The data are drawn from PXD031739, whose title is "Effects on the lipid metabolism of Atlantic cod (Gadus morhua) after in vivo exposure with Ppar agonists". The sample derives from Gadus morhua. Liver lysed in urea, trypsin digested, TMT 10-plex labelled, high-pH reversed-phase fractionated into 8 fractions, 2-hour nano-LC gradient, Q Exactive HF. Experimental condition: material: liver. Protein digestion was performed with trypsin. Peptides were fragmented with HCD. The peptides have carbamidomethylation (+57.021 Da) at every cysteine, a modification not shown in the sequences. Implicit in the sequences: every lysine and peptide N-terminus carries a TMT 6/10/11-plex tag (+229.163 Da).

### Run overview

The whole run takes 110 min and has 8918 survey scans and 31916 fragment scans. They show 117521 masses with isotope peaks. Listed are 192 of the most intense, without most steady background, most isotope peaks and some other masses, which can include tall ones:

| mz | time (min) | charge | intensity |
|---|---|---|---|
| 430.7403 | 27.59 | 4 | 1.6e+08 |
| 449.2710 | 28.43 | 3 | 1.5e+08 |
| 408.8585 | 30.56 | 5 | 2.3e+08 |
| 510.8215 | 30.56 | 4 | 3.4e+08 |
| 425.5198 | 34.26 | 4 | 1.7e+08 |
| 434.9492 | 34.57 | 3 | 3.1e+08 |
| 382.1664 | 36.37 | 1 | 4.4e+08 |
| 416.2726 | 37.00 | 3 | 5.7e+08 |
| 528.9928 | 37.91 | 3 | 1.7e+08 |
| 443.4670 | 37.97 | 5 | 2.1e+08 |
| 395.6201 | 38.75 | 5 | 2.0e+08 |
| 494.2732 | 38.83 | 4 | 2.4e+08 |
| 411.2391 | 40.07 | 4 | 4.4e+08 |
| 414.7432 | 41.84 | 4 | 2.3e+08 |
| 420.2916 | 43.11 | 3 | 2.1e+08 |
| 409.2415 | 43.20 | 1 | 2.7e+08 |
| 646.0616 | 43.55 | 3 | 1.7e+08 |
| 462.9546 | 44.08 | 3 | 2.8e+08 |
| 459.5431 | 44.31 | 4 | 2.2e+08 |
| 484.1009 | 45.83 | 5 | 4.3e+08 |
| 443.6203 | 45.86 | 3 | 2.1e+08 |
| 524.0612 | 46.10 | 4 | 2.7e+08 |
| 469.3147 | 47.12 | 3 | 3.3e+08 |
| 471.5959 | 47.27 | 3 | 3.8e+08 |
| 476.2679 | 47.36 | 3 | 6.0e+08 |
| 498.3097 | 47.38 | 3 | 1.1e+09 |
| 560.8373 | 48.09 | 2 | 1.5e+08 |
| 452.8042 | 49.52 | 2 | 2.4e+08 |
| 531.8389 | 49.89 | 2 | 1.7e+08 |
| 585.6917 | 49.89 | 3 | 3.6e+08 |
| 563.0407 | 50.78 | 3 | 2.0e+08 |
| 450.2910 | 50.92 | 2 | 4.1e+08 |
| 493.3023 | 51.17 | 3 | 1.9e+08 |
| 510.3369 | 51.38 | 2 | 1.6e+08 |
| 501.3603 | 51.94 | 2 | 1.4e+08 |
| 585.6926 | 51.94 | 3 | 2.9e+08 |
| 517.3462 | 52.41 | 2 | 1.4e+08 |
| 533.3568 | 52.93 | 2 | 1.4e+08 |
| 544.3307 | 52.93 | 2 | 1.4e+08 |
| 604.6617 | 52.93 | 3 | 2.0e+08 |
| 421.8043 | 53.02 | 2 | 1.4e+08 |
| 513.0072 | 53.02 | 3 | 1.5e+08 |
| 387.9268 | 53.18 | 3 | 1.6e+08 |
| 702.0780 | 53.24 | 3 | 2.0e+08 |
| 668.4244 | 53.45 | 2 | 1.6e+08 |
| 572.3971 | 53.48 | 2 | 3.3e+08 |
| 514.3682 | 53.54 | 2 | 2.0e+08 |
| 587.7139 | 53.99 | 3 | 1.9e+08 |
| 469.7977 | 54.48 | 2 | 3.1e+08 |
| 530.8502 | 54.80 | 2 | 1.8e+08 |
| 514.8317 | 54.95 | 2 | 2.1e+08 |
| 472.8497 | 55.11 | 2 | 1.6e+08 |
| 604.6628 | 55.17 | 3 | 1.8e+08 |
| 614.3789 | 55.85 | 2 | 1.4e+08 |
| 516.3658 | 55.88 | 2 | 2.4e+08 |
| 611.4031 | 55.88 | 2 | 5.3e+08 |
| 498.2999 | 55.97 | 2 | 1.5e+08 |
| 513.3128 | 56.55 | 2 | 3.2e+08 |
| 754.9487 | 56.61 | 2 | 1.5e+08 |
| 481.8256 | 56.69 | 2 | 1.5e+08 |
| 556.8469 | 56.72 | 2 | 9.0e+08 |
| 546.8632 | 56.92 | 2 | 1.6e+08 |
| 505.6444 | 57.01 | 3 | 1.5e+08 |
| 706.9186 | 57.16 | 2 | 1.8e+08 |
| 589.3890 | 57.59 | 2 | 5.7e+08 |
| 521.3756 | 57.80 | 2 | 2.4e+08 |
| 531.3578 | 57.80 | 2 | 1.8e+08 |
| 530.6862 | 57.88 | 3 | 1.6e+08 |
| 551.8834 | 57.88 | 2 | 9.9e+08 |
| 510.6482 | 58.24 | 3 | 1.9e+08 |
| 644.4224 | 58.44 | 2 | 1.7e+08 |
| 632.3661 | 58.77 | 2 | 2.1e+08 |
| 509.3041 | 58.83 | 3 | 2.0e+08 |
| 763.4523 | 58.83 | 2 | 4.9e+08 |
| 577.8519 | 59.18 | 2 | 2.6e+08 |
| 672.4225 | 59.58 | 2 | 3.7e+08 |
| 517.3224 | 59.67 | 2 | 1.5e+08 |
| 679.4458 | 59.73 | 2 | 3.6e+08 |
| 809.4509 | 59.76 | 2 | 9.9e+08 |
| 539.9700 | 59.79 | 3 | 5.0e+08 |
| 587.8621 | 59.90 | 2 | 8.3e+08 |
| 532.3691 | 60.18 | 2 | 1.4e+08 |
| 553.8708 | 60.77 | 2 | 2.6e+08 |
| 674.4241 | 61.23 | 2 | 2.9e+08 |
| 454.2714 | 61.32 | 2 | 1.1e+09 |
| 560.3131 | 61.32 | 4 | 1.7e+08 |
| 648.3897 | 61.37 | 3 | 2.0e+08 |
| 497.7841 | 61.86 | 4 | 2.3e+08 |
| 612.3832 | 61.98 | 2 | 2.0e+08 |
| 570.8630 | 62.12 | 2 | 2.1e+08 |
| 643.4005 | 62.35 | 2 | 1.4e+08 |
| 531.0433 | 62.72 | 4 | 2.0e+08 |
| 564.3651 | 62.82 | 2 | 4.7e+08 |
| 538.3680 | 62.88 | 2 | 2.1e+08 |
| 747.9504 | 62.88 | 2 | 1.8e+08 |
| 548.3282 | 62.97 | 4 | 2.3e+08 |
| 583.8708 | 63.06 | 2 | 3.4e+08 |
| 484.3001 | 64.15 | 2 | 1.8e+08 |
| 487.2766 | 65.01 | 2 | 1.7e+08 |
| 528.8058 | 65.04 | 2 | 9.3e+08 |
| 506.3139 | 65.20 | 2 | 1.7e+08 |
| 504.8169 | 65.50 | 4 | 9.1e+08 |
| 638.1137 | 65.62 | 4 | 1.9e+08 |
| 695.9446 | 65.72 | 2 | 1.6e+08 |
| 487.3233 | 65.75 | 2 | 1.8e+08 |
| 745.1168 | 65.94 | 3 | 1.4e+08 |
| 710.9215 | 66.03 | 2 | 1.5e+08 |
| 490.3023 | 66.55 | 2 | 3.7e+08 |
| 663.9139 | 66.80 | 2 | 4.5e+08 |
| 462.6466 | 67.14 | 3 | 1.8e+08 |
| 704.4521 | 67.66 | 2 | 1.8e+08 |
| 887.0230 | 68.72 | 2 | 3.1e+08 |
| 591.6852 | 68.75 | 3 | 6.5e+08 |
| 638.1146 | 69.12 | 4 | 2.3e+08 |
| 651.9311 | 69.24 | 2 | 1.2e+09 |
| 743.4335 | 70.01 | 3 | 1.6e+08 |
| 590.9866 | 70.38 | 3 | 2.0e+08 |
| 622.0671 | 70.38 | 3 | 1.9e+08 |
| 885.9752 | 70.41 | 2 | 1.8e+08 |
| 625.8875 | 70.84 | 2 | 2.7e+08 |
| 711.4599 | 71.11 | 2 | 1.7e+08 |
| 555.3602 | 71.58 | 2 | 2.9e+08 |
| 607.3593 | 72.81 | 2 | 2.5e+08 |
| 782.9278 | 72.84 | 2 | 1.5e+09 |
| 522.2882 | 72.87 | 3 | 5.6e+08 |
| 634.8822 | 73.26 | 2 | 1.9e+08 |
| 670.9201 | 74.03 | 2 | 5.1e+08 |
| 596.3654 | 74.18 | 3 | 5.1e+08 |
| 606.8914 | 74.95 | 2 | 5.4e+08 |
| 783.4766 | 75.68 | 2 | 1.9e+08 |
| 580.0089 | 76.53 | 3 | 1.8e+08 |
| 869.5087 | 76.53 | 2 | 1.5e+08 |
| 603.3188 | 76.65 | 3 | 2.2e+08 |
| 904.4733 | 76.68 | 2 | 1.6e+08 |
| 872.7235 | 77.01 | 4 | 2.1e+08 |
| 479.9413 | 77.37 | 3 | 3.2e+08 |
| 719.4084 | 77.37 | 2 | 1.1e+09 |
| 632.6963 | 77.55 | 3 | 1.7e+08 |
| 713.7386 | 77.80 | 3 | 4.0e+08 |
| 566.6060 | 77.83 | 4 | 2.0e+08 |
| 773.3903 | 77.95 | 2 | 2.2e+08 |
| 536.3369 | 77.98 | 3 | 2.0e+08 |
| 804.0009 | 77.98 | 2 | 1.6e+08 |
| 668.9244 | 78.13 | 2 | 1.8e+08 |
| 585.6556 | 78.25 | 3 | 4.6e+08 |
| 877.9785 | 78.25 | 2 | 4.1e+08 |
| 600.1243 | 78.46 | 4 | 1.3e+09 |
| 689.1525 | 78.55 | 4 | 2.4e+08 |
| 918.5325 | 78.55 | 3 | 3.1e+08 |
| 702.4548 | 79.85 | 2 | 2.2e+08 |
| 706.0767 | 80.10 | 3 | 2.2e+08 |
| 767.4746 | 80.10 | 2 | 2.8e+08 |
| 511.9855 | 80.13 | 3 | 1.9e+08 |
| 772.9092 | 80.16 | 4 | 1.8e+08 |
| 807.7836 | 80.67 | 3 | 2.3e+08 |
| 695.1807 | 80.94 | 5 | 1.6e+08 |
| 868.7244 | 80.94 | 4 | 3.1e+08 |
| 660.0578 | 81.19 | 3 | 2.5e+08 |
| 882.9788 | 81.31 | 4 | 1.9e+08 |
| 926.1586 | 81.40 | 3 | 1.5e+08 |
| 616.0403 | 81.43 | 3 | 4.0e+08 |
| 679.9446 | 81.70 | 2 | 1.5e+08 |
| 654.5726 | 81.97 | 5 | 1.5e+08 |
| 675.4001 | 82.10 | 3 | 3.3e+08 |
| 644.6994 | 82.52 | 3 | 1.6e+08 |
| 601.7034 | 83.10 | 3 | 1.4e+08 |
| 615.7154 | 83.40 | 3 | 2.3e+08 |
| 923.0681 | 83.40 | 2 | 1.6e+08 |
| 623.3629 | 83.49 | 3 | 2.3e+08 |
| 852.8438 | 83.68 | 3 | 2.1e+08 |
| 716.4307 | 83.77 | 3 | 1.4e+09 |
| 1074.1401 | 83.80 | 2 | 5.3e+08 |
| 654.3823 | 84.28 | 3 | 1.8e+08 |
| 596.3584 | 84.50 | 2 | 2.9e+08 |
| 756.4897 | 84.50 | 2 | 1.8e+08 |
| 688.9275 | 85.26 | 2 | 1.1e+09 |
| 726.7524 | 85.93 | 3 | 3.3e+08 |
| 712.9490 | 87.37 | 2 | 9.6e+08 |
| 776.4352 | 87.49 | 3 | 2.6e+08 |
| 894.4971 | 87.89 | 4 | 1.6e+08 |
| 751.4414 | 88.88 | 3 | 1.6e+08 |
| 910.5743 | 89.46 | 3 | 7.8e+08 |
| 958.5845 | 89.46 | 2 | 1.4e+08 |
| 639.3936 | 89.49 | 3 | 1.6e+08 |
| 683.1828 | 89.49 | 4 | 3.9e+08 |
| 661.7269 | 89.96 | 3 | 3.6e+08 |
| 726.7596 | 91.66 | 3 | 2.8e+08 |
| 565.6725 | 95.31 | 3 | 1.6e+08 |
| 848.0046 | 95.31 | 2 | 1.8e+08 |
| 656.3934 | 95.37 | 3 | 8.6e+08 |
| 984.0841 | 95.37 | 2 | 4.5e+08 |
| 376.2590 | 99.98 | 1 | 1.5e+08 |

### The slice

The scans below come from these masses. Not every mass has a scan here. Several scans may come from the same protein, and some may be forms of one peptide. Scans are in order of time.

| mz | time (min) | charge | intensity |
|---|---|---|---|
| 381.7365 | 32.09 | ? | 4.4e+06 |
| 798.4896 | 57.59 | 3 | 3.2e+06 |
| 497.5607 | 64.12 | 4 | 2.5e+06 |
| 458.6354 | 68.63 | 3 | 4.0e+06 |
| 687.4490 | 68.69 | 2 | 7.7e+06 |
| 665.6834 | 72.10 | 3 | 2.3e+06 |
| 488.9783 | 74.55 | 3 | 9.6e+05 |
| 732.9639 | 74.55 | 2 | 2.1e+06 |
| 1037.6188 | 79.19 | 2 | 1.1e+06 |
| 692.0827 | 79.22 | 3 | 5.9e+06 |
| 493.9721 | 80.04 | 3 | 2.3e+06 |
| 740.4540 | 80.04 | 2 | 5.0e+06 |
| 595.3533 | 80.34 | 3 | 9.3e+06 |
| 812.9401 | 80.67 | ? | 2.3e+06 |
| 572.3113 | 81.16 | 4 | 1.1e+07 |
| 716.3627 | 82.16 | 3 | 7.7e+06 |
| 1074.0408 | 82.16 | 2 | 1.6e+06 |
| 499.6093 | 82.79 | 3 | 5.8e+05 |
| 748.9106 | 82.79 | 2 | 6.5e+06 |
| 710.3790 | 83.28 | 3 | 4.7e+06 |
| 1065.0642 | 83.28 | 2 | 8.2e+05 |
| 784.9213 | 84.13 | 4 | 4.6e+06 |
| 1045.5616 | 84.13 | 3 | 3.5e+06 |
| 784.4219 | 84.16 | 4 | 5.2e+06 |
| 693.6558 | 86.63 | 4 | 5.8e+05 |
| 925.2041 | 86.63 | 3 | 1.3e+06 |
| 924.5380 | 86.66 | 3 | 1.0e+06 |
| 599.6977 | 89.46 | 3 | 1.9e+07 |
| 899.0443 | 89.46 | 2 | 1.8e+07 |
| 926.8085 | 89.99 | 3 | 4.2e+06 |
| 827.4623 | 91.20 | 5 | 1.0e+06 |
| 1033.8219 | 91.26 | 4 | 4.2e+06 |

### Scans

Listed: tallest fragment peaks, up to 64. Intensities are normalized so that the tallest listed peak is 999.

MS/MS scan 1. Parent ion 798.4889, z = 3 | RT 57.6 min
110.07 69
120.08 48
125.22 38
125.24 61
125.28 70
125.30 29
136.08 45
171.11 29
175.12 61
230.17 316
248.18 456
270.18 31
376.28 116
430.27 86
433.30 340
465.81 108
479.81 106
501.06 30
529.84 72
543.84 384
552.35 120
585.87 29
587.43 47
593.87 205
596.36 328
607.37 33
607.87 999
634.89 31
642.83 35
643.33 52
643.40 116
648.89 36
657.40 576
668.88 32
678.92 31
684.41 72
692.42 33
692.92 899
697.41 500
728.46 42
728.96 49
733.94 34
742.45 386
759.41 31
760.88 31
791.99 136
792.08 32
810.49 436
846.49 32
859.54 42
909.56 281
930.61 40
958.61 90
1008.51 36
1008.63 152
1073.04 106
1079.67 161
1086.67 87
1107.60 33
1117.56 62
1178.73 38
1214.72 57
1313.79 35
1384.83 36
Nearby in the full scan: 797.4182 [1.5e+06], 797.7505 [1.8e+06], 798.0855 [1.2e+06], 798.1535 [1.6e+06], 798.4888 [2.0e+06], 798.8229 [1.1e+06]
Best match: KSQGVQQVAVVITYGK selected as M+1
Certainty: 0.99
Other contenders: none
Interpreted peaks: immonium Y at 136.08, VA internal at 171.11, tag ion at 230.17, VAV internal at 270.18, y1 at 376.28, b4++ at 430.27, y2 at 433.30, b5++ at 479.81, b6++ at 543.84, b1 at 587.43, y3 at 596.36, b7++ at 607.87, b8-NH3++ at 648.89, b8++ at 657.40, b9-NH3++ at 684.41, b9++ at 692.92, y4 at 697.41, b10-NH3++ at 733.94, b10++ at 742.45, b11++ at 791.99, y5 at 810.49, b4 at 859.54, y6 at 909.56, a5 at 930.61, b5 at 958.61, y7 at 1008.63, y8 at 1079.67, b6 at 1086.67, y9 at 1178.73, b7 at 1214.72, b8 at 1313.79, b9 at 1384.83

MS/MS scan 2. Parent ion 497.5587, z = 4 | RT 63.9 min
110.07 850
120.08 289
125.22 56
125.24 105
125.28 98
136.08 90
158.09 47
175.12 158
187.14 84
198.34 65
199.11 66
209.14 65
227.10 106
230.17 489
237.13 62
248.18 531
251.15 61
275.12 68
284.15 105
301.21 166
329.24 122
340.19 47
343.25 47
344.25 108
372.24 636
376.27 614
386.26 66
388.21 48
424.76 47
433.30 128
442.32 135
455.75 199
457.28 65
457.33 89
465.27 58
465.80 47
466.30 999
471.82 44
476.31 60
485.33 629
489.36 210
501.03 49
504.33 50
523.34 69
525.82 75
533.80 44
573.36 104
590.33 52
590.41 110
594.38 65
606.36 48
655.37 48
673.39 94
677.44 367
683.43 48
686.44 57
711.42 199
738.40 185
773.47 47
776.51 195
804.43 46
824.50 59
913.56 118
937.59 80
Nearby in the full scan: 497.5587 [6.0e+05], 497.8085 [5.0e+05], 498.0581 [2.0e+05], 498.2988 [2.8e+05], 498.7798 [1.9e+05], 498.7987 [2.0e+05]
Best match: AALPEILHHVSTLK
Certainty: 0.99
Other contenders: none
Interpreted peaks: immonium H at 110.07, PE-CO internal at 199.11, HV-CO internal at 209.14, PE internal at 227.10, tag ion at 230.17, HV internal at 237.13, LH internal at 251.15, HH internal at 275.12, b1 at 301.21, LPE internal at 340.19, a2 at 344.25, b2 at 372.24, y1 at 376.27, LHH internal at 388.21, y6++ at 457.28, a3 at 457.33, b3 at 485.33, y2 at 489.36, y7++ at 525.82, PEILH internal at 590.33, y3 at 590.41, b9++ at 606.36, y4 at 677.44, a5 at 683.43, b5 at 711.42, y5 at 776.51, b6 at 824.50, y6 at 913.56, b7 at 937.59

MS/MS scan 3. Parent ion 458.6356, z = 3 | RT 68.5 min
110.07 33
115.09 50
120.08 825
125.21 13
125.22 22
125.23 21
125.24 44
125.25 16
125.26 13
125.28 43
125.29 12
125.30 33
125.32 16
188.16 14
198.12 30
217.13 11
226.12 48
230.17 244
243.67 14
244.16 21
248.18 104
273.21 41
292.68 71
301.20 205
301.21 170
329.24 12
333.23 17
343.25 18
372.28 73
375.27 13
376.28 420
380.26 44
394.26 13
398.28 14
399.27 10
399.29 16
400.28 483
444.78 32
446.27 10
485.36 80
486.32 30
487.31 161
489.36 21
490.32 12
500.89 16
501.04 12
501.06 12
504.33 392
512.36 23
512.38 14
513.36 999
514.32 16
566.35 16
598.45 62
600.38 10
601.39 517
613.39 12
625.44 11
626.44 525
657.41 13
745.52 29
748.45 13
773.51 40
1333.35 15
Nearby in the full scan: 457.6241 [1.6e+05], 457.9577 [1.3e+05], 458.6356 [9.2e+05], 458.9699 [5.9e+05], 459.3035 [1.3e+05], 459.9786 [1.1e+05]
Best match: AVLLFPQK
Certainty: 0.99
Other contenders: none
Interpreted peaks: immonium F at 120.08, PQ-CO internal at 198.12, PQ internal at 226.12, tag ion at 230.17, y2-NH3++ at 244.16, a1 at 273.21, y3-NH3++ at 292.68, y3++ at 301.20, b1 at 301.21, a2 at 372.28, y1 at 376.28, b2 at 400.28, a3 at 485.36, y2-H2O at 486.32, y2-NH3 at 487.31, y2 at 504.33, b3 at 513.36, a4 at 598.45, y3 at 601.39, b4 at 626.44, a5 at 745.52, y4 at 748.45, b5 at 773.51

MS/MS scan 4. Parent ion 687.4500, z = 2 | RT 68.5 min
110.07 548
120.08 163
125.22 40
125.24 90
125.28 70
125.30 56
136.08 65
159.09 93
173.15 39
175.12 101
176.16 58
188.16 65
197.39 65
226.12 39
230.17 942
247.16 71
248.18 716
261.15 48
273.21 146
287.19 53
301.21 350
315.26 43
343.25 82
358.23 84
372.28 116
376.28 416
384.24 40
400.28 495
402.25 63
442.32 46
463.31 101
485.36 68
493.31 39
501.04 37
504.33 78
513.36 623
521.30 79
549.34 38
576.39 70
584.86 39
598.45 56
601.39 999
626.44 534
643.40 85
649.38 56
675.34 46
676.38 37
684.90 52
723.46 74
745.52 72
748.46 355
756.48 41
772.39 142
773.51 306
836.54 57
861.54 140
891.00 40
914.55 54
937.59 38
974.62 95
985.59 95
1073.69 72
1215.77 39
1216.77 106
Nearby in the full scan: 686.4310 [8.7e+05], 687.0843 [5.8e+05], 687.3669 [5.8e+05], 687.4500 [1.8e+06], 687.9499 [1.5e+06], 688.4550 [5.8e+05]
Same neutral mass as scan 3, in a different charge state and at about the same time. Recurring here: that scan's b2, b3, b4, b5, y1, y2, y3 and y4.
Best match: AVLLFPQK
Certainty: 0.99
Other contenders: none
Interpreted peaks: immonium F at 120.08, PQ internal at 226.12, tag ion at 230.17, a1 at 273.21, b1 at 301.21, a2 at 372.28, y1 at 376.28, b2 at 400.28, a3 at 485.36, y2 at 504.33, b3 at 513.36, a4 at 598.45, y3 at 601.39, b4 at 626.44, a5 at 745.52, y4 at 748.46, b5 at 773.51, y5 at 861.54, y6 at 974.62, y7 at 1073.69

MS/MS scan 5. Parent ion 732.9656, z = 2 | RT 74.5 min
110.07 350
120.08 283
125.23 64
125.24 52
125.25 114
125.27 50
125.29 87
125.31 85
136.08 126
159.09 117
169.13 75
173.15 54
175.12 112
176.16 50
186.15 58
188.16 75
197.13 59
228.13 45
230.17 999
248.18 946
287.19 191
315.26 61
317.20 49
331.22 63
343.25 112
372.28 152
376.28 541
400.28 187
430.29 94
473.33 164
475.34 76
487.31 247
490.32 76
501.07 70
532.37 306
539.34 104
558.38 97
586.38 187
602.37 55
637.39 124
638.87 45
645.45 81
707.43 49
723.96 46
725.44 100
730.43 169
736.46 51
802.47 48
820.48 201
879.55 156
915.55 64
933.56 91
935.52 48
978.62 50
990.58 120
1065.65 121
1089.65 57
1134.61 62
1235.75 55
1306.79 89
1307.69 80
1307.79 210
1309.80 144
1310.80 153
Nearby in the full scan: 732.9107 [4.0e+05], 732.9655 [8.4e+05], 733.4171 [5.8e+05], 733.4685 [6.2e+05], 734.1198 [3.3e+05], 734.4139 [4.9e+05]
Best match: GISVFSIGVK
Certainty: 0.99
Other contenders: none
Interpreted peaks: immonium F at 120.08, tag ion at 230.17, b1 at 287.19, a2 at 372.28, y1 at 376.28, b2 at 400.28, y2 at 475.34, b3 at 487.31, y3 at 532.37, a4 at 558.38, b4 at 586.38, y4 at 645.45, parent-H2O++ at 723.96, b6-H2O at 802.47, b6 at 820.48, y6 at 879.55, b7-H2O at 915.55, b7 at 933.56, y7 at 978.62, b8 at 990.58, y8 at 1065.65, b9 at 1089.65

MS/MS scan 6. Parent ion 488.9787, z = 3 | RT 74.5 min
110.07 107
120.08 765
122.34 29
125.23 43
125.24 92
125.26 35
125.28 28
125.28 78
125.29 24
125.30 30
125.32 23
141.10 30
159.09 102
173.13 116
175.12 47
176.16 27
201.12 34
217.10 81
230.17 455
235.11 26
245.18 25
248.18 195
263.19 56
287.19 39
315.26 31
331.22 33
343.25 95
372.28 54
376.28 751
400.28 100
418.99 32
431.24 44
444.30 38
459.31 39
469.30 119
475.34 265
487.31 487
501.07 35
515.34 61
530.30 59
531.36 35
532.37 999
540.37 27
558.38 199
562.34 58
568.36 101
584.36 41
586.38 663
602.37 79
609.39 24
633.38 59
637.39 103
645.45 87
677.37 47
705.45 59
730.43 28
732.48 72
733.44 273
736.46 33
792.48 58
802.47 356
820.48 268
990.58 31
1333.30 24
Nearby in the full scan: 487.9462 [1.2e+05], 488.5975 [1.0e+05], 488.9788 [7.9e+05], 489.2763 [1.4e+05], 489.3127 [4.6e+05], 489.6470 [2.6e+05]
Same neutral mass as scan 5, in a different charge state and at about the same time. Shared peaks include scan 5's b3, b4, b6, b8, y1, y2, y3 and y4.
Best match: GISVFSIGVK
Certainty: 0.99
Other contenders: none
Interpreted peaks: immonium F at 120.08, IS-CO internal at 173.13, IS internal at 201.12, FS-H2O internal at 217.10, tag ion at 230.17, FS internal at 235.11, b1 at 287.19, a2 at 372.28, y1 at 376.28, b2 at 400.28, a3 at 459.31, b3-H2O at 469.30, y2 at 475.34, b3 at 487.31, y3-NH3 at 515.34, y3 at 532.37, a4 at 558.38, b4-H2O at 568.36, b4 at 586.38, y4 at 645.45, a5 at 705.45, y5 at 732.48, b5 at 733.44, a6 at 792.48, b6-H2O at 802.47, b6 at 820.48, b8 at 990.58

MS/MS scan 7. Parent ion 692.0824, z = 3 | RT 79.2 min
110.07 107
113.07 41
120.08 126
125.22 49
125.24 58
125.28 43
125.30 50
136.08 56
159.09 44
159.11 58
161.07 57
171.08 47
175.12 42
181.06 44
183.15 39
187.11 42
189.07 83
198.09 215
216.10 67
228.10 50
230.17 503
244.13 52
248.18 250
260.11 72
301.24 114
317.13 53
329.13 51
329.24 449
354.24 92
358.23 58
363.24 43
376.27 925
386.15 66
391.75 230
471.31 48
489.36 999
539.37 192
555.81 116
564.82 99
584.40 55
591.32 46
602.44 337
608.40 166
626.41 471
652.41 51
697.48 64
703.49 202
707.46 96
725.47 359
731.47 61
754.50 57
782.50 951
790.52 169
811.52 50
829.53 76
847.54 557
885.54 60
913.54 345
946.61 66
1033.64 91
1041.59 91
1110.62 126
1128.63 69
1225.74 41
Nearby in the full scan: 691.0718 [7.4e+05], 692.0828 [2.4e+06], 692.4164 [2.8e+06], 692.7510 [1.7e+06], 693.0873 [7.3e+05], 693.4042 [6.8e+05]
Best match: VPLSVGMQSVGSTLLK
Certainty: 0.99
Other contenders: none
Interpreted peaks: SV-CO internal at 159.11, GM-CO internal at 161.07, SV internal at 187.11, GM internal at 189.07, QS-H2O internal at 198.09, QS internal at 216.10, tag ion at 230.17, SVG internal at 244.13, MQ internal at 260.11, a1 at 301.24, GMQ internal at 317.13, b1 at 329.24, y1 at 376.27, y2 at 489.36, b3 at 539.37, y3 at 602.44, b4-H2O at 608.40, b4 at 626.41, a5 at 697.48, y4 at 703.49, b5-H2O at 707.46, b5 at 725.47, a6 at 754.50, b6 at 782.50, y5 at 790.52, y6-H2O at 829.53, y6 at 847.54, a7 at 885.54, b7 at 913.54, y7 at 946.61, y8 at 1033.64, b8 at 1041.59, b9-H2O at 1110.62, b9 at 1128.63

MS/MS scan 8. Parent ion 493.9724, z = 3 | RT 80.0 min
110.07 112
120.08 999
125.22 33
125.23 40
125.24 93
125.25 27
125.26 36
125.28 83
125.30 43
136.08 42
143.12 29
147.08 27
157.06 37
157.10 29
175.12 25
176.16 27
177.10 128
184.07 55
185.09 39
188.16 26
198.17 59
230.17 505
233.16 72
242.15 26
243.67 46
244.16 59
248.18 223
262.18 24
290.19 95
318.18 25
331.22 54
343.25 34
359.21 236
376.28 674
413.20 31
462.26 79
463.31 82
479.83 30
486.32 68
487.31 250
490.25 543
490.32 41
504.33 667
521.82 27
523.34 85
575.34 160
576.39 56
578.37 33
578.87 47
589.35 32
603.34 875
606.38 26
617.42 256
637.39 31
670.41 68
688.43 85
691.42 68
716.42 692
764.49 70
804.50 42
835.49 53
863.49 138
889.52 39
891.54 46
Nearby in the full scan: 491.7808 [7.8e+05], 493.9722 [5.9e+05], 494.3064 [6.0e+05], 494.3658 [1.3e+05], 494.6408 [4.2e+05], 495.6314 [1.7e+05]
Best match: EMLLFLQK
Certainty: 0.99
Other contenders: none
Interpreted peaks: immonium F at 120.08, tag ion at 230.17, LQ internal at 242.15, y2-NH3++ at 244.16, a1 at 331.22, b1 at 359.21, y1 at 376.28, a2 at 462.26, y2-H2O at 486.32, y2-NH3 at 487.31, b2 at 490.25, y2 at 504.33, a3 at 575.34, b3 at 603.34, y3 at 617.42, a4 at 688.43, b4 at 716.42, y4 at 764.49, a5 at 835.49, b5 at 863.49

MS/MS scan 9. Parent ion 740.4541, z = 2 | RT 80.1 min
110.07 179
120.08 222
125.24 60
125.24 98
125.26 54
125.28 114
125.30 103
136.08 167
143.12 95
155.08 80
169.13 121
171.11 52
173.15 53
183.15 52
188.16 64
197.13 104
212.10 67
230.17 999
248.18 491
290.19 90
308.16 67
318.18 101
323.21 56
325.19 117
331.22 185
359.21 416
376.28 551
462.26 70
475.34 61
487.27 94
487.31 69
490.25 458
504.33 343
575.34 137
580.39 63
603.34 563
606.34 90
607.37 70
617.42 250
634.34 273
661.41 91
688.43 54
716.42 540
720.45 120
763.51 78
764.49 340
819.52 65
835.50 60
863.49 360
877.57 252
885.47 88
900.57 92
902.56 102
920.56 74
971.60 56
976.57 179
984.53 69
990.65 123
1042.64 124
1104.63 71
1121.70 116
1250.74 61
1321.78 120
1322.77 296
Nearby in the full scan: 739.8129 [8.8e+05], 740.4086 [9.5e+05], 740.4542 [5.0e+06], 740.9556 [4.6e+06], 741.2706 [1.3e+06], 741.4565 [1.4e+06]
Same neutral mass as scan 8, at another charge and at about the same time. The peaks in common include scan 8's b2, b3, b4, b5, y1, y2, y3 and y4.
Best match: EMLLFLQK
Certainty: 0.99
Other contenders: none
Interpreted peaks: immonium F at 120.08, tag ion at 230.17, a1 at 331.22, b1 at 359.21, y1 at 376.28, a2 at 462.26, y2-NH3 at 487.31, b2 at 490.25, y2 at 504.33, a3 at 575.34, b3 at 603.34, y3 at 617.42, a4 at 688.43, b4 at 716.42, y4 at 764.49, a5 at 835.50, b5 at 863.49, y5 at 877.57, b6 at 976.57, y6 at 990.65, b7 at 1104.63, y7 at 1121.70

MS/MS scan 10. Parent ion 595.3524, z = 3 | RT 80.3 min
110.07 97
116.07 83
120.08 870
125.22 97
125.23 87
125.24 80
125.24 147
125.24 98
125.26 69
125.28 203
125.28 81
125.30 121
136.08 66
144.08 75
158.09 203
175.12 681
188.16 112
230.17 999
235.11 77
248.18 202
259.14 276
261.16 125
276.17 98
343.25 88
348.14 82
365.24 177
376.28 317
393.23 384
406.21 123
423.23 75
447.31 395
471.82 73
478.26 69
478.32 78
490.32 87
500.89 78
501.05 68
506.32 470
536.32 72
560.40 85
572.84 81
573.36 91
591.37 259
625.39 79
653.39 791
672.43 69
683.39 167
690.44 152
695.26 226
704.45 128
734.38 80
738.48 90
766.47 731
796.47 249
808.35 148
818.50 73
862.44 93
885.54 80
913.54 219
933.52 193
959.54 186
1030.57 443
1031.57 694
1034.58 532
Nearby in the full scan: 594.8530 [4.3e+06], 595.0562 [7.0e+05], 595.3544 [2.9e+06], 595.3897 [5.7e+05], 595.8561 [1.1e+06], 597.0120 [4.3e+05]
Best match: IFTVQDFGSLAK
Certainty: 0.99
Other contenders: none
Interpreted peaks: immonium F at 120.08, tag ion at 230.17, b1 at 343.25, y1 at 376.28, y2 at 447.31, b2 at 490.32, y3 at 560.40, b3-H2O at 573.36, b3 at 591.37, b4-H2O at 672.43, b4 at 690.44, y5 at 704.45, b5 at 818.50, b6 at 933.52

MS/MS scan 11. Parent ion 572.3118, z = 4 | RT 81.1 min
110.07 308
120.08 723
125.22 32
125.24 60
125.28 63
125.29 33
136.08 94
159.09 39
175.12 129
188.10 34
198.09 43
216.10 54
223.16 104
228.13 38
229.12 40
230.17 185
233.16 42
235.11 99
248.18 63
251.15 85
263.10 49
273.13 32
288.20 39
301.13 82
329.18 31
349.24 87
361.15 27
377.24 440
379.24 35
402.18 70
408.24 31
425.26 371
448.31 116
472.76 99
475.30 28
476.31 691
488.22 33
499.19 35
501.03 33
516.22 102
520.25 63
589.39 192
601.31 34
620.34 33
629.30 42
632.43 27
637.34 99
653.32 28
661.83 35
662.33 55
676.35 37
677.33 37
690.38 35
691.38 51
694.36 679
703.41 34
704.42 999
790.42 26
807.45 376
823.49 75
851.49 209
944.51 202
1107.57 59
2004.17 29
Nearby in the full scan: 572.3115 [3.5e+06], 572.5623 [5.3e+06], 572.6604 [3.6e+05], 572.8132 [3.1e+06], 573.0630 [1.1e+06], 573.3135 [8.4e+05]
Best match: FVIDFLNTYHIGPDHIR
Certainty: 0.99
Other contenders: none
Interpreted peaks: immonium H at 110.07, immonium F at 120.08, immonium Y at 136.08, y1 at 175.12, NT-CO internal at 188.10, NT-H2O internal at 198.09, NT internal at 216.10, HI-CO internal at 223.16, LN internal at 228.13, ID internal at 229.12, tag ion at 230.17, DF-CO internal at 235.11, HI internal at 251.15, DF internal at 263.10, YH-CO internal at 273.13, y2 at 288.20, YH internal at 301.13, LNT internal at 329.18, a1 at 349.24, b1 at 377.24, TYH internal at 402.18, y3-NH3 at 408.24, y3 at 425.26, a2 at 448.31, y8++ at 472.76, b2 at 476.31, NTYH internal at 516.22, b3 at 589.39, y5 at 637.34, y11-NH3++ at 653.32, y11++ at 661.83, y11++ 13C at 662.33, y6-H2O at 676.35, y6-NH3 at 677.33, y6 at 694.36, b4 at 704.42, y7-NH3 at 790.42, y7 at 807.45, a5 at 823.49, b5 at 851.49, y8 at 944.51, y9 at 1107.57

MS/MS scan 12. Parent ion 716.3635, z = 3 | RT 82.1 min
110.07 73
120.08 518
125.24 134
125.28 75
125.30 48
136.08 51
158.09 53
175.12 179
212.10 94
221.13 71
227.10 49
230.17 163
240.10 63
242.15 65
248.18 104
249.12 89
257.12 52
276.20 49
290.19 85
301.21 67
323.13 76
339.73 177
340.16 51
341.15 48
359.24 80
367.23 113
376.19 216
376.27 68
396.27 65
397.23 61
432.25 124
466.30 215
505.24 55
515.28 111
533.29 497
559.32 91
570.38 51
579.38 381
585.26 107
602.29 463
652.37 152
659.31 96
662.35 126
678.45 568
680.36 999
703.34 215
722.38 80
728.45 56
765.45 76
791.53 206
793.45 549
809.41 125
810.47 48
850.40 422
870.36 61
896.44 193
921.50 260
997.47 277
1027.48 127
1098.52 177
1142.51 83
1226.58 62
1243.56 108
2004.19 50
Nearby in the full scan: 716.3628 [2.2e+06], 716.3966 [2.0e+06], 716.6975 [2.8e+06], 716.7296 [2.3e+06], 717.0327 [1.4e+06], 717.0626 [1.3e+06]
Best match: AMTFLQQTFFTPEGGSR
Certainty: 0.99
Other contenders: none
Interpreted peaks: immonium F at 120.08, y1-NH3 at 158.09, y1 at 175.12, TF-CO internal at 221.13, PE internal at 227.10, tag ion at 230.17, LQ internal at 242.15, TF internal at 249.12, QQ internal at 257.12, b1 at 301.21, PEGG internal at 341.15, y4 at 376.19, b2 at 432.25, y5 at 505.24, b3-H2O at 515.28, b3 at 533.29, y6-NH3 at 585.26, y6 at 602.29, a4 at 652.37, b4-H2O at 662.35, b4 at 680.36, y7 at 703.34, a5 at 765.45, b5 at 793.45, y8 at 850.40, b6 at 921.50, y9 at 997.47, y10 at 1098.52, y11 at 1226.58

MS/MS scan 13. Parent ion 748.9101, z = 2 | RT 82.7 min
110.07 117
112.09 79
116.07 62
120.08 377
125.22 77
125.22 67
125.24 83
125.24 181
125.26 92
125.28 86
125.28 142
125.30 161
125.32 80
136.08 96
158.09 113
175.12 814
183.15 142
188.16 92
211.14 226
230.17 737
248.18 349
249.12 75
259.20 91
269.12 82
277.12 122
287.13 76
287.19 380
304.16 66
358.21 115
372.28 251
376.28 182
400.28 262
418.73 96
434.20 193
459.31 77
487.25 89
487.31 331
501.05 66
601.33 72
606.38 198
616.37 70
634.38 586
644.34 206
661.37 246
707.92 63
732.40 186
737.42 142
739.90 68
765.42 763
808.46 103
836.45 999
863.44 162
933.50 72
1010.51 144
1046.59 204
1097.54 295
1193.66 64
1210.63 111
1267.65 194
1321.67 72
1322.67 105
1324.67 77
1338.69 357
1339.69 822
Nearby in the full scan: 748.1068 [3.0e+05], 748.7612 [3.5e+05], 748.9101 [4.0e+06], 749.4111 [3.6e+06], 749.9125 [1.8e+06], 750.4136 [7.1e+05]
Best match: GLSFMAPLFER
Certainty: 0.99
Other contenders: none
Interpreted peaks: immonium R-NH3 at 112.09, immonium F at 120.08, y1-NH3 at 158.09, y1 at 175.12, PL-CO internal at 183.15, PL internal at 211.14, tag ion at 230.17, FE-CO internal at 249.12, a1 at 259.20, FE internal at 277.12, y2-NH3 at 287.13, b1 at 287.19, y2 at 304.16, PLF internal at 358.21, a2 at 372.28, b2 at 400.28, y3-NH3 at 434.20, a3 at 459.31, PLFE internal at 487.25, b3 at 487.31, a4 at 606.38, b4-H2O at 616.37, b4 at 634.38, y5-NH3 at 644.34, y5 at 661.37, y6 at 732.40, a5 at 737.42, parent-H2O++ at 739.90, b5 at 765.42, a6 at 808.46, b6 at 836.45, y7 at 863.44, b7 at 933.50, y8 at 1010.51, b8 at 1046.59, y9 at 1097.54, b9 at 1193.66, y10 at 1210.63

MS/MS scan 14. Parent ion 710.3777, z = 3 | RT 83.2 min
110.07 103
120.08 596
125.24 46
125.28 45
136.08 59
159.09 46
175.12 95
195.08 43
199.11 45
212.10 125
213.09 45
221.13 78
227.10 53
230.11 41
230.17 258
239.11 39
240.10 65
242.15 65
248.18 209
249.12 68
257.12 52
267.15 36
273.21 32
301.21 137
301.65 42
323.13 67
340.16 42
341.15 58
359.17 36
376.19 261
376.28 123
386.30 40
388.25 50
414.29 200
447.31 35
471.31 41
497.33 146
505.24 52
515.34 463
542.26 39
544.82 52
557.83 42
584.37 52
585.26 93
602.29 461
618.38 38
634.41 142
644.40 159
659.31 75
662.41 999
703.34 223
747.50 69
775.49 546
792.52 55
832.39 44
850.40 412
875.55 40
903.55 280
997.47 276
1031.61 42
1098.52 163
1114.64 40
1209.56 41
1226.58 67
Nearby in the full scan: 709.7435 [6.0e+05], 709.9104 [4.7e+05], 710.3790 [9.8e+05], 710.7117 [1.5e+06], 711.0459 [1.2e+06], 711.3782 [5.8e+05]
Best match: AITFLQQTFFTPEGGSR
Certainty: 0.99
Other contenders: none
Interpreted peaks: immonium F at 120.08, y1 at 175.12, TP internal at 199.11, QT-H2O internal at 212.10, TF-CO internal at 221.13, PE internal at 227.10, QT internal at 230.11, tag ion at 230.17, LQ internal at 242.15, TF internal at 249.12, QQ internal at 257.12, a1 at 273.21, b1 at 301.21, y6++ at 301.65, PEGG internal at 341.15, y4-NH3 at 359.17, y4 at 376.19, a2 at 386.30, b2 at 414.29, b3-H2O at 497.33, y5 at 505.24, b3 at 515.34, y6-NH3 at 585.26, y6 at 602.29, a4 at 634.41, b4-H2O at 644.40, b4 at 662.41, y7 at 703.34, a5 at 747.50, b5 at 775.49, y8-H2O at 832.39, y8 at 850.40, a6 at 875.55, b6 at 903.55, y9 at 997.47, b7 at 1031.61, y10 at 1098.52, b8-H2O at 1114.64, y11-NH3 at 1209.56, y11 at 1226.58

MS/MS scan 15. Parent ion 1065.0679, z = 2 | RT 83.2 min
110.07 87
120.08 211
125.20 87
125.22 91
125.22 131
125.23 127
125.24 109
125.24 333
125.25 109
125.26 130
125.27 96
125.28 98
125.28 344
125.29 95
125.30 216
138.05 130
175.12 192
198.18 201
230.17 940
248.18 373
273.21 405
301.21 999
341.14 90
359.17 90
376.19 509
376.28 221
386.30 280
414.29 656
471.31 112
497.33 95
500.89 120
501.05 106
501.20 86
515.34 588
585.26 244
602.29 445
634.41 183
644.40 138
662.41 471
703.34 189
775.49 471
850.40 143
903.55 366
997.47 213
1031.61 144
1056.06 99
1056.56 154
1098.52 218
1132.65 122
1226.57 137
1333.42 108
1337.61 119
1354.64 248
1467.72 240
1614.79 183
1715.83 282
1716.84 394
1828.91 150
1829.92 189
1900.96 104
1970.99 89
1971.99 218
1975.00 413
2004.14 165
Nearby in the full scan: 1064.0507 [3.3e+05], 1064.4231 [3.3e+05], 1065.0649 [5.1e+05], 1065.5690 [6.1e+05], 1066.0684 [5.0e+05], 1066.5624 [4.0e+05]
Same neutral mass as scan 14, in a different charge state and at about the same time. The peaks in common include scan 14's y1, y4, y6, y7, y8, y9, y10 and y11.
Best match: AITFLQQTFFTPEGGSR
Certainty: 0.99
Other contenders: none
Interpreted peaks: immonium F at 120.08, y1 at 175.12, tag ion at 230.17, a1 at 273.21, b1 at 301.21, PEGG internal at 341.14, y4-NH3 at 359.17, y4 at 376.19, a2 at 386.30, b2 at 414.29, b3-H2O at 497.33, b3 at 515.34, y6-NH3 at 585.26, y6 at 602.29, a4 at 634.41, b4-H2O at 644.40, b4 at 662.41, y7 at 703.34, b5 at 775.49, y8 at 850.40, b6 at 903.55, y9 at 997.47, b7 at 1031.61, parent-H2O++ at 1056.06, parent-NH3++ at 1056.56, y10 at 1098.52, b8 at 1132.65, y11 at 1226.57, y12-NH3 at 1337.61, y12 at 1354.64, y13 at 1467.72, y14 at 1614.79, y15 at 1715.83, y15 13C at 1716.84, y16 at 1828.91, y16 13C at 1829.92

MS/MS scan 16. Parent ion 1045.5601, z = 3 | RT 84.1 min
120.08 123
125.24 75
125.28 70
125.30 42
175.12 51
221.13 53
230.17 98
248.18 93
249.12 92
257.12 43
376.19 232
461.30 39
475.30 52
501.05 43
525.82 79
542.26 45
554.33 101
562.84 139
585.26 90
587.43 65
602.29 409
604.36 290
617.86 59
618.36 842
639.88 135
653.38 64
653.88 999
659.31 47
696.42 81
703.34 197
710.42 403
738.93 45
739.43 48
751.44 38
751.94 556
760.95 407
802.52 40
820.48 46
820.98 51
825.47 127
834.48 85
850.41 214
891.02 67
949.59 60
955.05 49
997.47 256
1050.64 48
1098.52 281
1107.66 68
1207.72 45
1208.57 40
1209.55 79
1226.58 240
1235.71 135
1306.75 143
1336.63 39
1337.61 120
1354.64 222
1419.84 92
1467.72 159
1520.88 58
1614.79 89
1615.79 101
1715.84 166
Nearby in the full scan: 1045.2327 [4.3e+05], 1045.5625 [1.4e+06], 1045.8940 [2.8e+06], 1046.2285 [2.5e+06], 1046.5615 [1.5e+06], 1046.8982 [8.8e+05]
Relative to scan 15, this peptide measures about 1005.54 Da heavier. The peaks in common include scan 15's y8, y9, y10, y11, y12, y13, y14 and y15. Shifted by that mass: that scan's b1 to 1306.75 (b9 here), b2 to 1419.84 (b10 here), b3 to 1520.88 (b11 here).
Best match: KGGTFTGQAITFLQQTFFTPEGGSR
Certainty: 0.99
Other contenders: none
Interpreted peaks: immonium F at 120.08, y1 at 175.12, TF-CO internal at 221.13, tag ion at 230.17, TF internal at 249.12, QQ internal at 257.12, y4 at 376.19, b5++ at 475.30, b6++ at 525.82, b7++ at 554.33, y6-NH3 at 585.26, b1 at 587.43, y6 at 602.29, b8++ at 618.36, b9++ at 653.88, y7 at 703.34, b10++ at 710.42, b11-H2O++ at 751.94, b11++ at 760.95, b4 at 802.52, b12-H2O++ at 825.47, b12++ at 834.48, y8 at 850.41, b13++ at 891.02, b5 at 949.59, b14++ at 955.05, y9 at 997.47, b6 at 1050.64, y10 at 1098.52, b7 at 1107.66, a8 at 1207.72, y11-H2O at 1208.57, y11-NH3 at 1209.55, y11 at 1226.58, b8 at 1235.71, b9 at 1306.75, y12-H2O at 1336.63, y12-NH3 at 1337.61, y12 at 1354.64, b10 at 1419.84, y13 at 1467.72, b11 at 1520.88, y14 at 1614.79, y14 13C at 1615.79, y15 at 1715.84

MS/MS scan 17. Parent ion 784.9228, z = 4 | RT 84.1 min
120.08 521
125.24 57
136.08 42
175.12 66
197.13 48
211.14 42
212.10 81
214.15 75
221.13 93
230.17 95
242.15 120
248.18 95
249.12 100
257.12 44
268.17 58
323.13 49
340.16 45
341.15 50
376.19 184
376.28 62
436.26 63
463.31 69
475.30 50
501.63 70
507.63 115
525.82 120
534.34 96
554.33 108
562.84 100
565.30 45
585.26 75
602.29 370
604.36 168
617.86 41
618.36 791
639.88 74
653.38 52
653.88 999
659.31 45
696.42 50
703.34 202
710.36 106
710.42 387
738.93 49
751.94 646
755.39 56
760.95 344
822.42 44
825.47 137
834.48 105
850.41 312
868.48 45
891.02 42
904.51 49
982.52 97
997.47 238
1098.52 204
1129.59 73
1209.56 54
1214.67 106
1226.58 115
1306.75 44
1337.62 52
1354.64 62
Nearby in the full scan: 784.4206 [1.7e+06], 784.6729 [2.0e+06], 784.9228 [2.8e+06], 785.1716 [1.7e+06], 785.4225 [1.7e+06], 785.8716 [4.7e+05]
Best match: KGGTFTGQAITFLQQTFFTPEGGSR selected as M+2
Certainty: 0.99
Other contenders: none
Interpreted peaks: immonium F at 120.08, y1 at 175.12, LQ-CO internal at 214.15, TF-CO internal at 221.13, tag ion at 230.17, LQ internal at 242.15, TF internal at 249.12, QQ internal at 257.12, PEGG internal at 341.15, y4 at 376.19, b5++ at 475.30, b6++ at 525.82, b7++ at 554.33, y6-NH3 at 585.26, y6 at 602.29, b8++ at 618.36, b9++ at 653.88, y7 at 703.34, b10++ at 710.42, b11-H2O++ at 751.94, b11++ at 760.95, b12-H2O++ at 825.47, b12++ at 834.48, y8 at 850.41, b13++ at 891.02, y9 at 997.47, y10 at 1098.52, y11-NH3 at 1209.56, y11 at 1226.58, b9 at 1306.75, y12-NH3 at 1337.62, y12 at 1354.64

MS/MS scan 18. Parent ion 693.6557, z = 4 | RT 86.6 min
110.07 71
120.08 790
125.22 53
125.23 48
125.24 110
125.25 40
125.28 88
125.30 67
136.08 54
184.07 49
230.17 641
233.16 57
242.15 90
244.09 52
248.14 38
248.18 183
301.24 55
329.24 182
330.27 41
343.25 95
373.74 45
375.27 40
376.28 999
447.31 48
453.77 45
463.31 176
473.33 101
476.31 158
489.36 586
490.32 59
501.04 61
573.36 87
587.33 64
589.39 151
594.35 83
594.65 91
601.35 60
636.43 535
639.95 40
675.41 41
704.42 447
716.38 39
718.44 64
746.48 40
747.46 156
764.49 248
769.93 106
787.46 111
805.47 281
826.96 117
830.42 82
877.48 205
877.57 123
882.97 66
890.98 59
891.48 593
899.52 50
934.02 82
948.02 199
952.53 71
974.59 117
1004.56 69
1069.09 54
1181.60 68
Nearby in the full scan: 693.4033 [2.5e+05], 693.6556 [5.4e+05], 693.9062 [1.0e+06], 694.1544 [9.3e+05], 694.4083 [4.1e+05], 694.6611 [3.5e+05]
Best match: VFLDTFNDKNEILQFIK
Certainty: 0.99
Other contenders: none
Interpreted peaks: immonium F at 120.08, tag ion at 230.17, LQ internal at 242.15, NE internal at 244.09, a1 at 301.24, b1 at 329.24, y1 at 376.28, b2 at 476.31, y2 at 489.36, NDK internal at 587.33, b3 at 589.39, KNE internal at 601.35, y3 at 636.43, b4 at 704.42, DKNE internal at 716.38, y4-H2O at 746.48, y4-NH3 at 747.46, y4 at 764.49, b9++ at 769.93, b5-H2O at 787.46, b5 at 805.47, b10++ at 826.96, y5 at 877.57, b11-NH3++ at 882.97, b11++ at 891.48, b12++ at 948.02, b6 at 952.53, b13++ at 1004.56, b8 at 1181.60

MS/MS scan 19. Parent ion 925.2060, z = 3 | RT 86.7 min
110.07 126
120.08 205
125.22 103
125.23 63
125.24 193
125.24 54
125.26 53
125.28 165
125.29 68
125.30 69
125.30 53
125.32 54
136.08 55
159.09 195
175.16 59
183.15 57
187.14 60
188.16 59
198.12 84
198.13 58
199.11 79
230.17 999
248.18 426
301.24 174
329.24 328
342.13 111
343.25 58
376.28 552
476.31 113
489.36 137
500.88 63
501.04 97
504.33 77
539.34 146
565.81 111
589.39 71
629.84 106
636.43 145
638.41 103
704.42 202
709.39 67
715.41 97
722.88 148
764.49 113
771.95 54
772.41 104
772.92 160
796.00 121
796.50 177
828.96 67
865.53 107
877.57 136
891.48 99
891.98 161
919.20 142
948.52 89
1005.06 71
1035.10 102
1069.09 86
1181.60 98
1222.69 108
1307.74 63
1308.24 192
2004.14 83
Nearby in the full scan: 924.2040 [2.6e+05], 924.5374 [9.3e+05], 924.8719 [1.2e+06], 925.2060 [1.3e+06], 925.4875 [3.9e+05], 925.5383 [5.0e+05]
Best match: VFLDTFNDKNEILQFIK selected as M+2
Certainty: 0.90
Other contenders: none
Interpreted peaks: immonium F at 120.08, tag ion at 230.17, a1 at 301.24, b1 at 329.24, y1 at 376.28, b2 at 476.31, y2 at 489.36, b3 at 589.39, y3 at 636.43, b4 at 704.42, y4 at 764.49, y9++ at 796.00, y9++ 13C at 796.50, y5 at 877.57, b11++ at 891.48, b11++ 13C at 891.98, b8 at 1181.60

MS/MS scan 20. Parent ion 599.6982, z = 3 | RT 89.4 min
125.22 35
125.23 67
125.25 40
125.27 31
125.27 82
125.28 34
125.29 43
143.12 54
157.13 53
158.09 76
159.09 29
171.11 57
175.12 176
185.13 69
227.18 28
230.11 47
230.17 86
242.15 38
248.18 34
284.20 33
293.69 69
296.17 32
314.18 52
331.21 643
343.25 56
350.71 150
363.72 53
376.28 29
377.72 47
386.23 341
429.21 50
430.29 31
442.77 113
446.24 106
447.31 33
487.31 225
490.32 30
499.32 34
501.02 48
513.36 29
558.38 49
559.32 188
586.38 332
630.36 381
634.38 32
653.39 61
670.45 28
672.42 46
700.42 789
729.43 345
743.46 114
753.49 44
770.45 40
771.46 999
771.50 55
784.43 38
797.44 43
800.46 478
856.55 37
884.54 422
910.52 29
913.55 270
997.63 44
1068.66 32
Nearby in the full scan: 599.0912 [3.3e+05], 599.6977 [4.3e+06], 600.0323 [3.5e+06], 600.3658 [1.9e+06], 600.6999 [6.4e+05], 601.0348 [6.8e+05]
Best match: LSGVNALLAVALDGVR
Certainty: 0.99
Other contenders: none
Interpreted peaks: AV-CO internal at 143.12, AL-CO internal at 157.13, y1-NH3 at 158.09, AV internal at 171.11, y1 at 175.12, AL internal at 185.13, LL internal at 227.18, tag ion at 230.17, AVA internal at 242.15, LAV internal at 284.20, y3-NH3 at 314.18, y3 at 331.21, b1 at 343.25, y4-NH3 at 429.21, b2 at 430.29, y4 at 446.24, b3 at 487.31, a4 at 558.38, y5 at 559.32, b4 at 586.38, y6 at 630.36, a5 at 672.42, b5 at 700.42, y7 at 729.43, a6 at 743.46, b6 at 771.46, y8 at 800.46, a7 at 856.55, b7 at 884.54, y9 at 913.55, b8 at 997.63, b9 at 1068.66

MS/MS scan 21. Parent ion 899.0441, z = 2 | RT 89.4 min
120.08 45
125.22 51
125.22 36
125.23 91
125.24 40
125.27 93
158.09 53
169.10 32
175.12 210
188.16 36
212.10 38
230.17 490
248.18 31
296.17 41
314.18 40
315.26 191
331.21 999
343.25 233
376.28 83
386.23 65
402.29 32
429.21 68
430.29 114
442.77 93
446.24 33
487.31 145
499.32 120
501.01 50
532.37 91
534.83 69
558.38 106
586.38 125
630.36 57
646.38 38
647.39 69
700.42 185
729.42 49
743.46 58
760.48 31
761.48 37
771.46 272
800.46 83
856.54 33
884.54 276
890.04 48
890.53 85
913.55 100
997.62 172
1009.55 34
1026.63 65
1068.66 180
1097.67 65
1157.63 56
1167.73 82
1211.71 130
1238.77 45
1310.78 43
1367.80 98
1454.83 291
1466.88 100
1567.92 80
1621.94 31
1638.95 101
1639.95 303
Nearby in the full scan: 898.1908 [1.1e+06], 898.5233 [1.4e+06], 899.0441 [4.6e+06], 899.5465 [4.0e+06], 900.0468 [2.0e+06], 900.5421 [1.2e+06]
The same neutral mass as scan 20, in a different charge state and at about the same time. The peaks in common include that scan's b9, y1, y3, y4, y6, y7, y8 and y9.
Best match: LSGVNALLAVALDGVR
Certainty: 0.99
Other contenders: none
Interpreted peaks: y1-NH3 at 158.09, y1 at 175.12, tag ion at 230.17, y3-NH3 at 314.18, a1 at 315.26, y3 at 331.21, b1 at 343.25, a2 at 402.29, y4-NH3 at 429.21, b2 at 430.29, y4 at 446.24, b3 at 487.31, a4 at 558.38, b4 at 586.38, y6 at 630.36, b5 at 700.42, y7 at 729.42, a6 at 743.46, b6 at 771.46, y8 at 800.46, a7 at 856.54, b7 at 884.54, parent-H2O++ at 890.04, parent-NH3++ at 890.53, y9 at 913.55, b8 at 997.62, y10 at 1026.63, b9 at 1068.66, y11 at 1097.67, b10 at 1167.73, y12 at 1211.71, b11 at 1238.77, y13 at 1310.78, y14 at 1367.80, y15 at 1454.83, b13 at 1466.88

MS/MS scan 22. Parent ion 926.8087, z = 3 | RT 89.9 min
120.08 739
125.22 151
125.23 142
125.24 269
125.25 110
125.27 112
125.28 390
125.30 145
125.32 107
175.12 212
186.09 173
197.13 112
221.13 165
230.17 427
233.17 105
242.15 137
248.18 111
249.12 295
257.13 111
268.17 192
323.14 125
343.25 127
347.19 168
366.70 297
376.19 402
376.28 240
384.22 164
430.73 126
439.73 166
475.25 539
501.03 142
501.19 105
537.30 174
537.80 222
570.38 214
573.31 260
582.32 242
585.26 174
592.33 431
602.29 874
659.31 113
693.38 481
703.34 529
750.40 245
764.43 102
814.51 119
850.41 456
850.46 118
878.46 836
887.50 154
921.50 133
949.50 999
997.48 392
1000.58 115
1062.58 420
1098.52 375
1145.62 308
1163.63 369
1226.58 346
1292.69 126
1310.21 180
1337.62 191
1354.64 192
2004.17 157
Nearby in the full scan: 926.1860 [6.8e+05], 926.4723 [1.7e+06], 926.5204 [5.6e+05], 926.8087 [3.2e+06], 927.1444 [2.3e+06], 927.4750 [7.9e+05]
Best match: GGTFTGQAITFLQQTFFTPEGGSR selected as M+1
Certainty: 0.99
Other contenders: none
Interpreted peaks: immonium F at 120.08, y1 at 175.12, GQ internal at 186.09, TF-CO internal at 221.13, tag ion at 230.17, LQ internal at 242.15, TF internal at 249.12, QQ internal at 257.13, y4 at 376.19, y6-NH3 at 585.26, b4 at 592.33, y6 at 602.29, b5 at 693.38, y7 at 703.34, b6 at 750.40, y8 at 850.41, a7 at 850.46, b7 at 878.46, a8 at 921.50, b8 at 949.50, y9 at 997.48, b9 at 1062.58, y10 at 1098.52, b10-H2O at 1145.62, b10 at 1163.63, y11 at 1226.58, b11-H2O at 1292.69, y12-NH3 at 1337.62, y12 at 1354.64

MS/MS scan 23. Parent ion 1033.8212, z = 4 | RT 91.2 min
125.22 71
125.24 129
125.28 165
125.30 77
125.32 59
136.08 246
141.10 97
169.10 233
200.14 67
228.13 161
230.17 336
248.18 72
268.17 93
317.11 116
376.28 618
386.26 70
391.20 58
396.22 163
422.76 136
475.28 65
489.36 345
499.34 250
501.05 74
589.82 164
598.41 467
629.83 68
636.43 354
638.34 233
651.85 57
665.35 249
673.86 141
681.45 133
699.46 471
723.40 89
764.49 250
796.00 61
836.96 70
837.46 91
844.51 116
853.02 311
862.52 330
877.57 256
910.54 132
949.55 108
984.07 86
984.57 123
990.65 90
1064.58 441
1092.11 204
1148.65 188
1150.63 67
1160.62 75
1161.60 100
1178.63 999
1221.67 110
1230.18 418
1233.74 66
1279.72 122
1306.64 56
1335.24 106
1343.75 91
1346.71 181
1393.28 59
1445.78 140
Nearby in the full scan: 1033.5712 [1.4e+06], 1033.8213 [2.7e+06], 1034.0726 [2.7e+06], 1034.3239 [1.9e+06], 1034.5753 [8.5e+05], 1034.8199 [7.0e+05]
Best match: VGIVTYSDNPAVQVYLDTFDNKNEILQFIK selected as M+1
Certainty: 0.99
Other contenders: none
Interpreted peaks: immonium Y at 136.08, PA-CO internal at 141.10, PA internal at 169.10, VQ-CO internal at 200.14, VQ internal at 228.13, tag ion at 230.17, PAV internal at 268.17, SDN internal at 317.11, y1 at 376.28, b2 at 386.26, QVY internal at 391.20, PAVQ internal at 396.22, y2 at 489.36, b3 at 499.34, b4 at 598.41, y3 at 636.43, b5-H2O at 681.45, b5 at 699.46, y4 at 764.49, y9++ at 796.00, b6-H2O at 844.51, y10++ at 853.02, b6 at 862.52, y5 at 877.57, y11++ at 910.54, b7 at 949.55, y12++ at 984.07, y12++ 13C at 984.57, y6 at 990.65, b8 at 1064.58, y14++ at 1092.11, y15++ at 1148.65, a9 at 1150.63, b9-H2O at 1160.62, b9-NH3 at 1161.60, b9 at 1178.63, y16-NH3++ at 1221.67, y16++ at 1230.18, y8 at 1233.74, y17++ at 1279.72, y18-NH3++ at 1335.24, y18++ at 1343.75, b11 at 1346.71, y19++ at 1393.28, b12 at 1445.78

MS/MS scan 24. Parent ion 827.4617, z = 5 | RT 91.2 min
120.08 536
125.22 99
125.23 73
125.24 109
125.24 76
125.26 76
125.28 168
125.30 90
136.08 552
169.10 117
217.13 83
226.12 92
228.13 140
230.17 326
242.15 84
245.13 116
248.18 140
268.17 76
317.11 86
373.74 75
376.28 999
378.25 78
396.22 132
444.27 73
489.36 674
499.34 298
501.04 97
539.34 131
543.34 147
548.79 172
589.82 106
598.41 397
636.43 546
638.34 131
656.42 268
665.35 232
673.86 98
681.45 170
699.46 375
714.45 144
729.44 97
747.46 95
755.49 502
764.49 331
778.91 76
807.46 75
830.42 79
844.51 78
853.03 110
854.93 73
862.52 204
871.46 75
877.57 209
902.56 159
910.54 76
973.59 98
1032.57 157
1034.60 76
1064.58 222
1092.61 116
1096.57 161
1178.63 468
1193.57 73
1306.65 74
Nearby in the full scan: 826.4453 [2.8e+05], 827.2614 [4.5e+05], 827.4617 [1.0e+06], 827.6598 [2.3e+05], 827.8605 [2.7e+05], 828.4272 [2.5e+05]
Best match: VGIVTYSDNPAVQVYLDTFDNKNEILQFIK selected as M+2
Certainty: 0.90
Other contenders: none
Interpreted peaks: immonium F at 120.08, immonium Y at 136.08, PA internal at 169.10, VQ internal at 228.13, tag ion at 230.17, LQ internal at 242.15, PAV internal at 268.17, SDN internal at 317.11, y1 at 376.28, PAVQ internal at 396.22, y2 at 489.36, b3 at 499.34, b4 at 598.41, y3 at 636.43, b5-H2O at 681.45, b5 at 699.46, y4-NH3 at 747.46, y4 at 764.49, b6-H2O at 844.51, y10++ at 853.03, b6 at 862.52, y5 at 877.57, y11++ at 910.54, y13++ at 1034.60, b8 at 1064.58, b9 at 1178.63

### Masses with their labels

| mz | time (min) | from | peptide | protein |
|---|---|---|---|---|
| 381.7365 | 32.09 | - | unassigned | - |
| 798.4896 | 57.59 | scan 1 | KSQGVQQVAVVITYGK selected as M+1 | VWFA domain-containing protein (A0A8C5F6H0) |
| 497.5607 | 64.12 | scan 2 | AALPEILHHVSTLK | VWFA domain-containing protein (A0A8C5F6H0) |
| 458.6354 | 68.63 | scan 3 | AVLLFPQK | VWFA domain-containing protein (A0A8C5F6H0) |
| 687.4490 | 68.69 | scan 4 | AVLLFPQK | VWFA domain-containing protein (A0A8C5F6H0) |
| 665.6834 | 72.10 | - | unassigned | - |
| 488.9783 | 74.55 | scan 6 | GISVFSIGVK | VWFA domain-containing protein (A0A8C5F6H0) |
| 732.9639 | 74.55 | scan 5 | GISVFSIGVK | VWFA domain-containing protein (A0A8C5F6H0) |
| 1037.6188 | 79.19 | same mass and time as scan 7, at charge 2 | VPLSVGMQSVGSTLLK | VWFA domain-containing protein (A0A8C5F6H0) |
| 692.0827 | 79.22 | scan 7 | VPLSVGMQSVGSTLLK | VWFA domain-containing protein (A0A8C5F6H0) |
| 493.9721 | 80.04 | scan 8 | EMLLFLQK | VWFA domain-containing protein (A0A8C5F6H0) |
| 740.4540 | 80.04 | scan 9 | EMLLFLQK | VWFA domain-containing protein (A0A8C5F6H0) |
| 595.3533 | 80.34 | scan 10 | IFTVQDFGSLAK | a variant or close relative of VWFA domain-containing protein (A0A8C5F6H0) |
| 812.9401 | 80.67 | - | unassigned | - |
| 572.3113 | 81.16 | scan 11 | FVIDFLNTYHIGPDHIR | VWFA domain-containing protein (A0A8C5F6H0) |
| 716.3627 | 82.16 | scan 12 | AMTFLQQTFFTPEGGSR | VWFA domain-containing protein (A0A8C5F6H0) |
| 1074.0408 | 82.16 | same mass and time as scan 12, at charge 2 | AMTFLQQTFFTPEGGSR | VWFA domain-containing protein (A0A8C5F6H0) |
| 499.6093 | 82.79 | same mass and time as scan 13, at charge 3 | GLSFMAPLFER | VWFA domain-containing protein (A0A8C5F6H0) |
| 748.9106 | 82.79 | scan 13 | GLSFMAPLFER | VWFA domain-containing protein (A0A8C5F6H0) |
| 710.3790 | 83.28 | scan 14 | AITFLQQTFFTPEGGSR | VWFA domain-containing protein (A0A8C5F6H0) |
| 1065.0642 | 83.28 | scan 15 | AITFLQQTFFTPEGGSR | VWFA domain-containing protein (A0A8C5F6H0) |
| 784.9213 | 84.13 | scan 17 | KGGTFTGQAITFLQQTFFTPEGGSR selected as M+2 | VWFA domain-containing protein (A0A8C5F6H0) |
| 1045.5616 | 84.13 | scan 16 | KGGTFTGQAITFLQQTFFTPEGGSR | VWFA domain-containing protein (A0A8C5F6H0) |
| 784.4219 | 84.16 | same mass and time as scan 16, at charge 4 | KGGTFTGQAITFLQQTFFTPEGGSR | VWFA domain-containing protein (A0A8C5F6H0) |
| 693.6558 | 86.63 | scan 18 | VFLDTFNDKNEILQFIK | a variant or close relative of VWFA domain-containing protein (A0A8C5F6H0) |
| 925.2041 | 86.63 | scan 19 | VFLDTFNDKNEILQFIK selected as M+2 | a variant or close relative of VWFA domain-containing protein (A0A8C5F6H0) |
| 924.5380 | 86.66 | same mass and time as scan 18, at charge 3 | VFLDTFNDKNEILQFIK | a variant or close relative of VWFA domain-containing protein (A0A8C5F6H0) |
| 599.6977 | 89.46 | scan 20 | LSGVNALLAVALDGVR | VWFA domain-containing protein (A0A8C5F6H0) |
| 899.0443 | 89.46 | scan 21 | LSGVNALLAVALDGVR | VWFA domain-containing protein (A0A8C5F6H0) |
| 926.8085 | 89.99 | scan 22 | GGTFTGQAITFLQQTFFTPEGGSR selected as M+1 | VWFA domain-containing protein (A0A8C5F6H0) |
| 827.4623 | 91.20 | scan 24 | VGIVTYSDNPAVQVYLDTFDNKNEILQFIK selected as M+2 | VWFA domain-containing protein (A0A8C5F6H0) |
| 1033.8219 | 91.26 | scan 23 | VGIVTYSDNPAVQVYLDTFDNKNEILQFIK selected as M+1 | VWFA domain-containing protein (A0A8C5F6H0) |

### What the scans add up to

- Scans 1, 2, 3, 4, 5, 6, 7, 8, 9, 10, 11, 12, 13, 14, 15, 16, 17, 18, 19, 20, 21, 22, 23 and 24: 16 peptides of VWFA domain-containing protein (A0A8C5F6H0) or of its close relatives.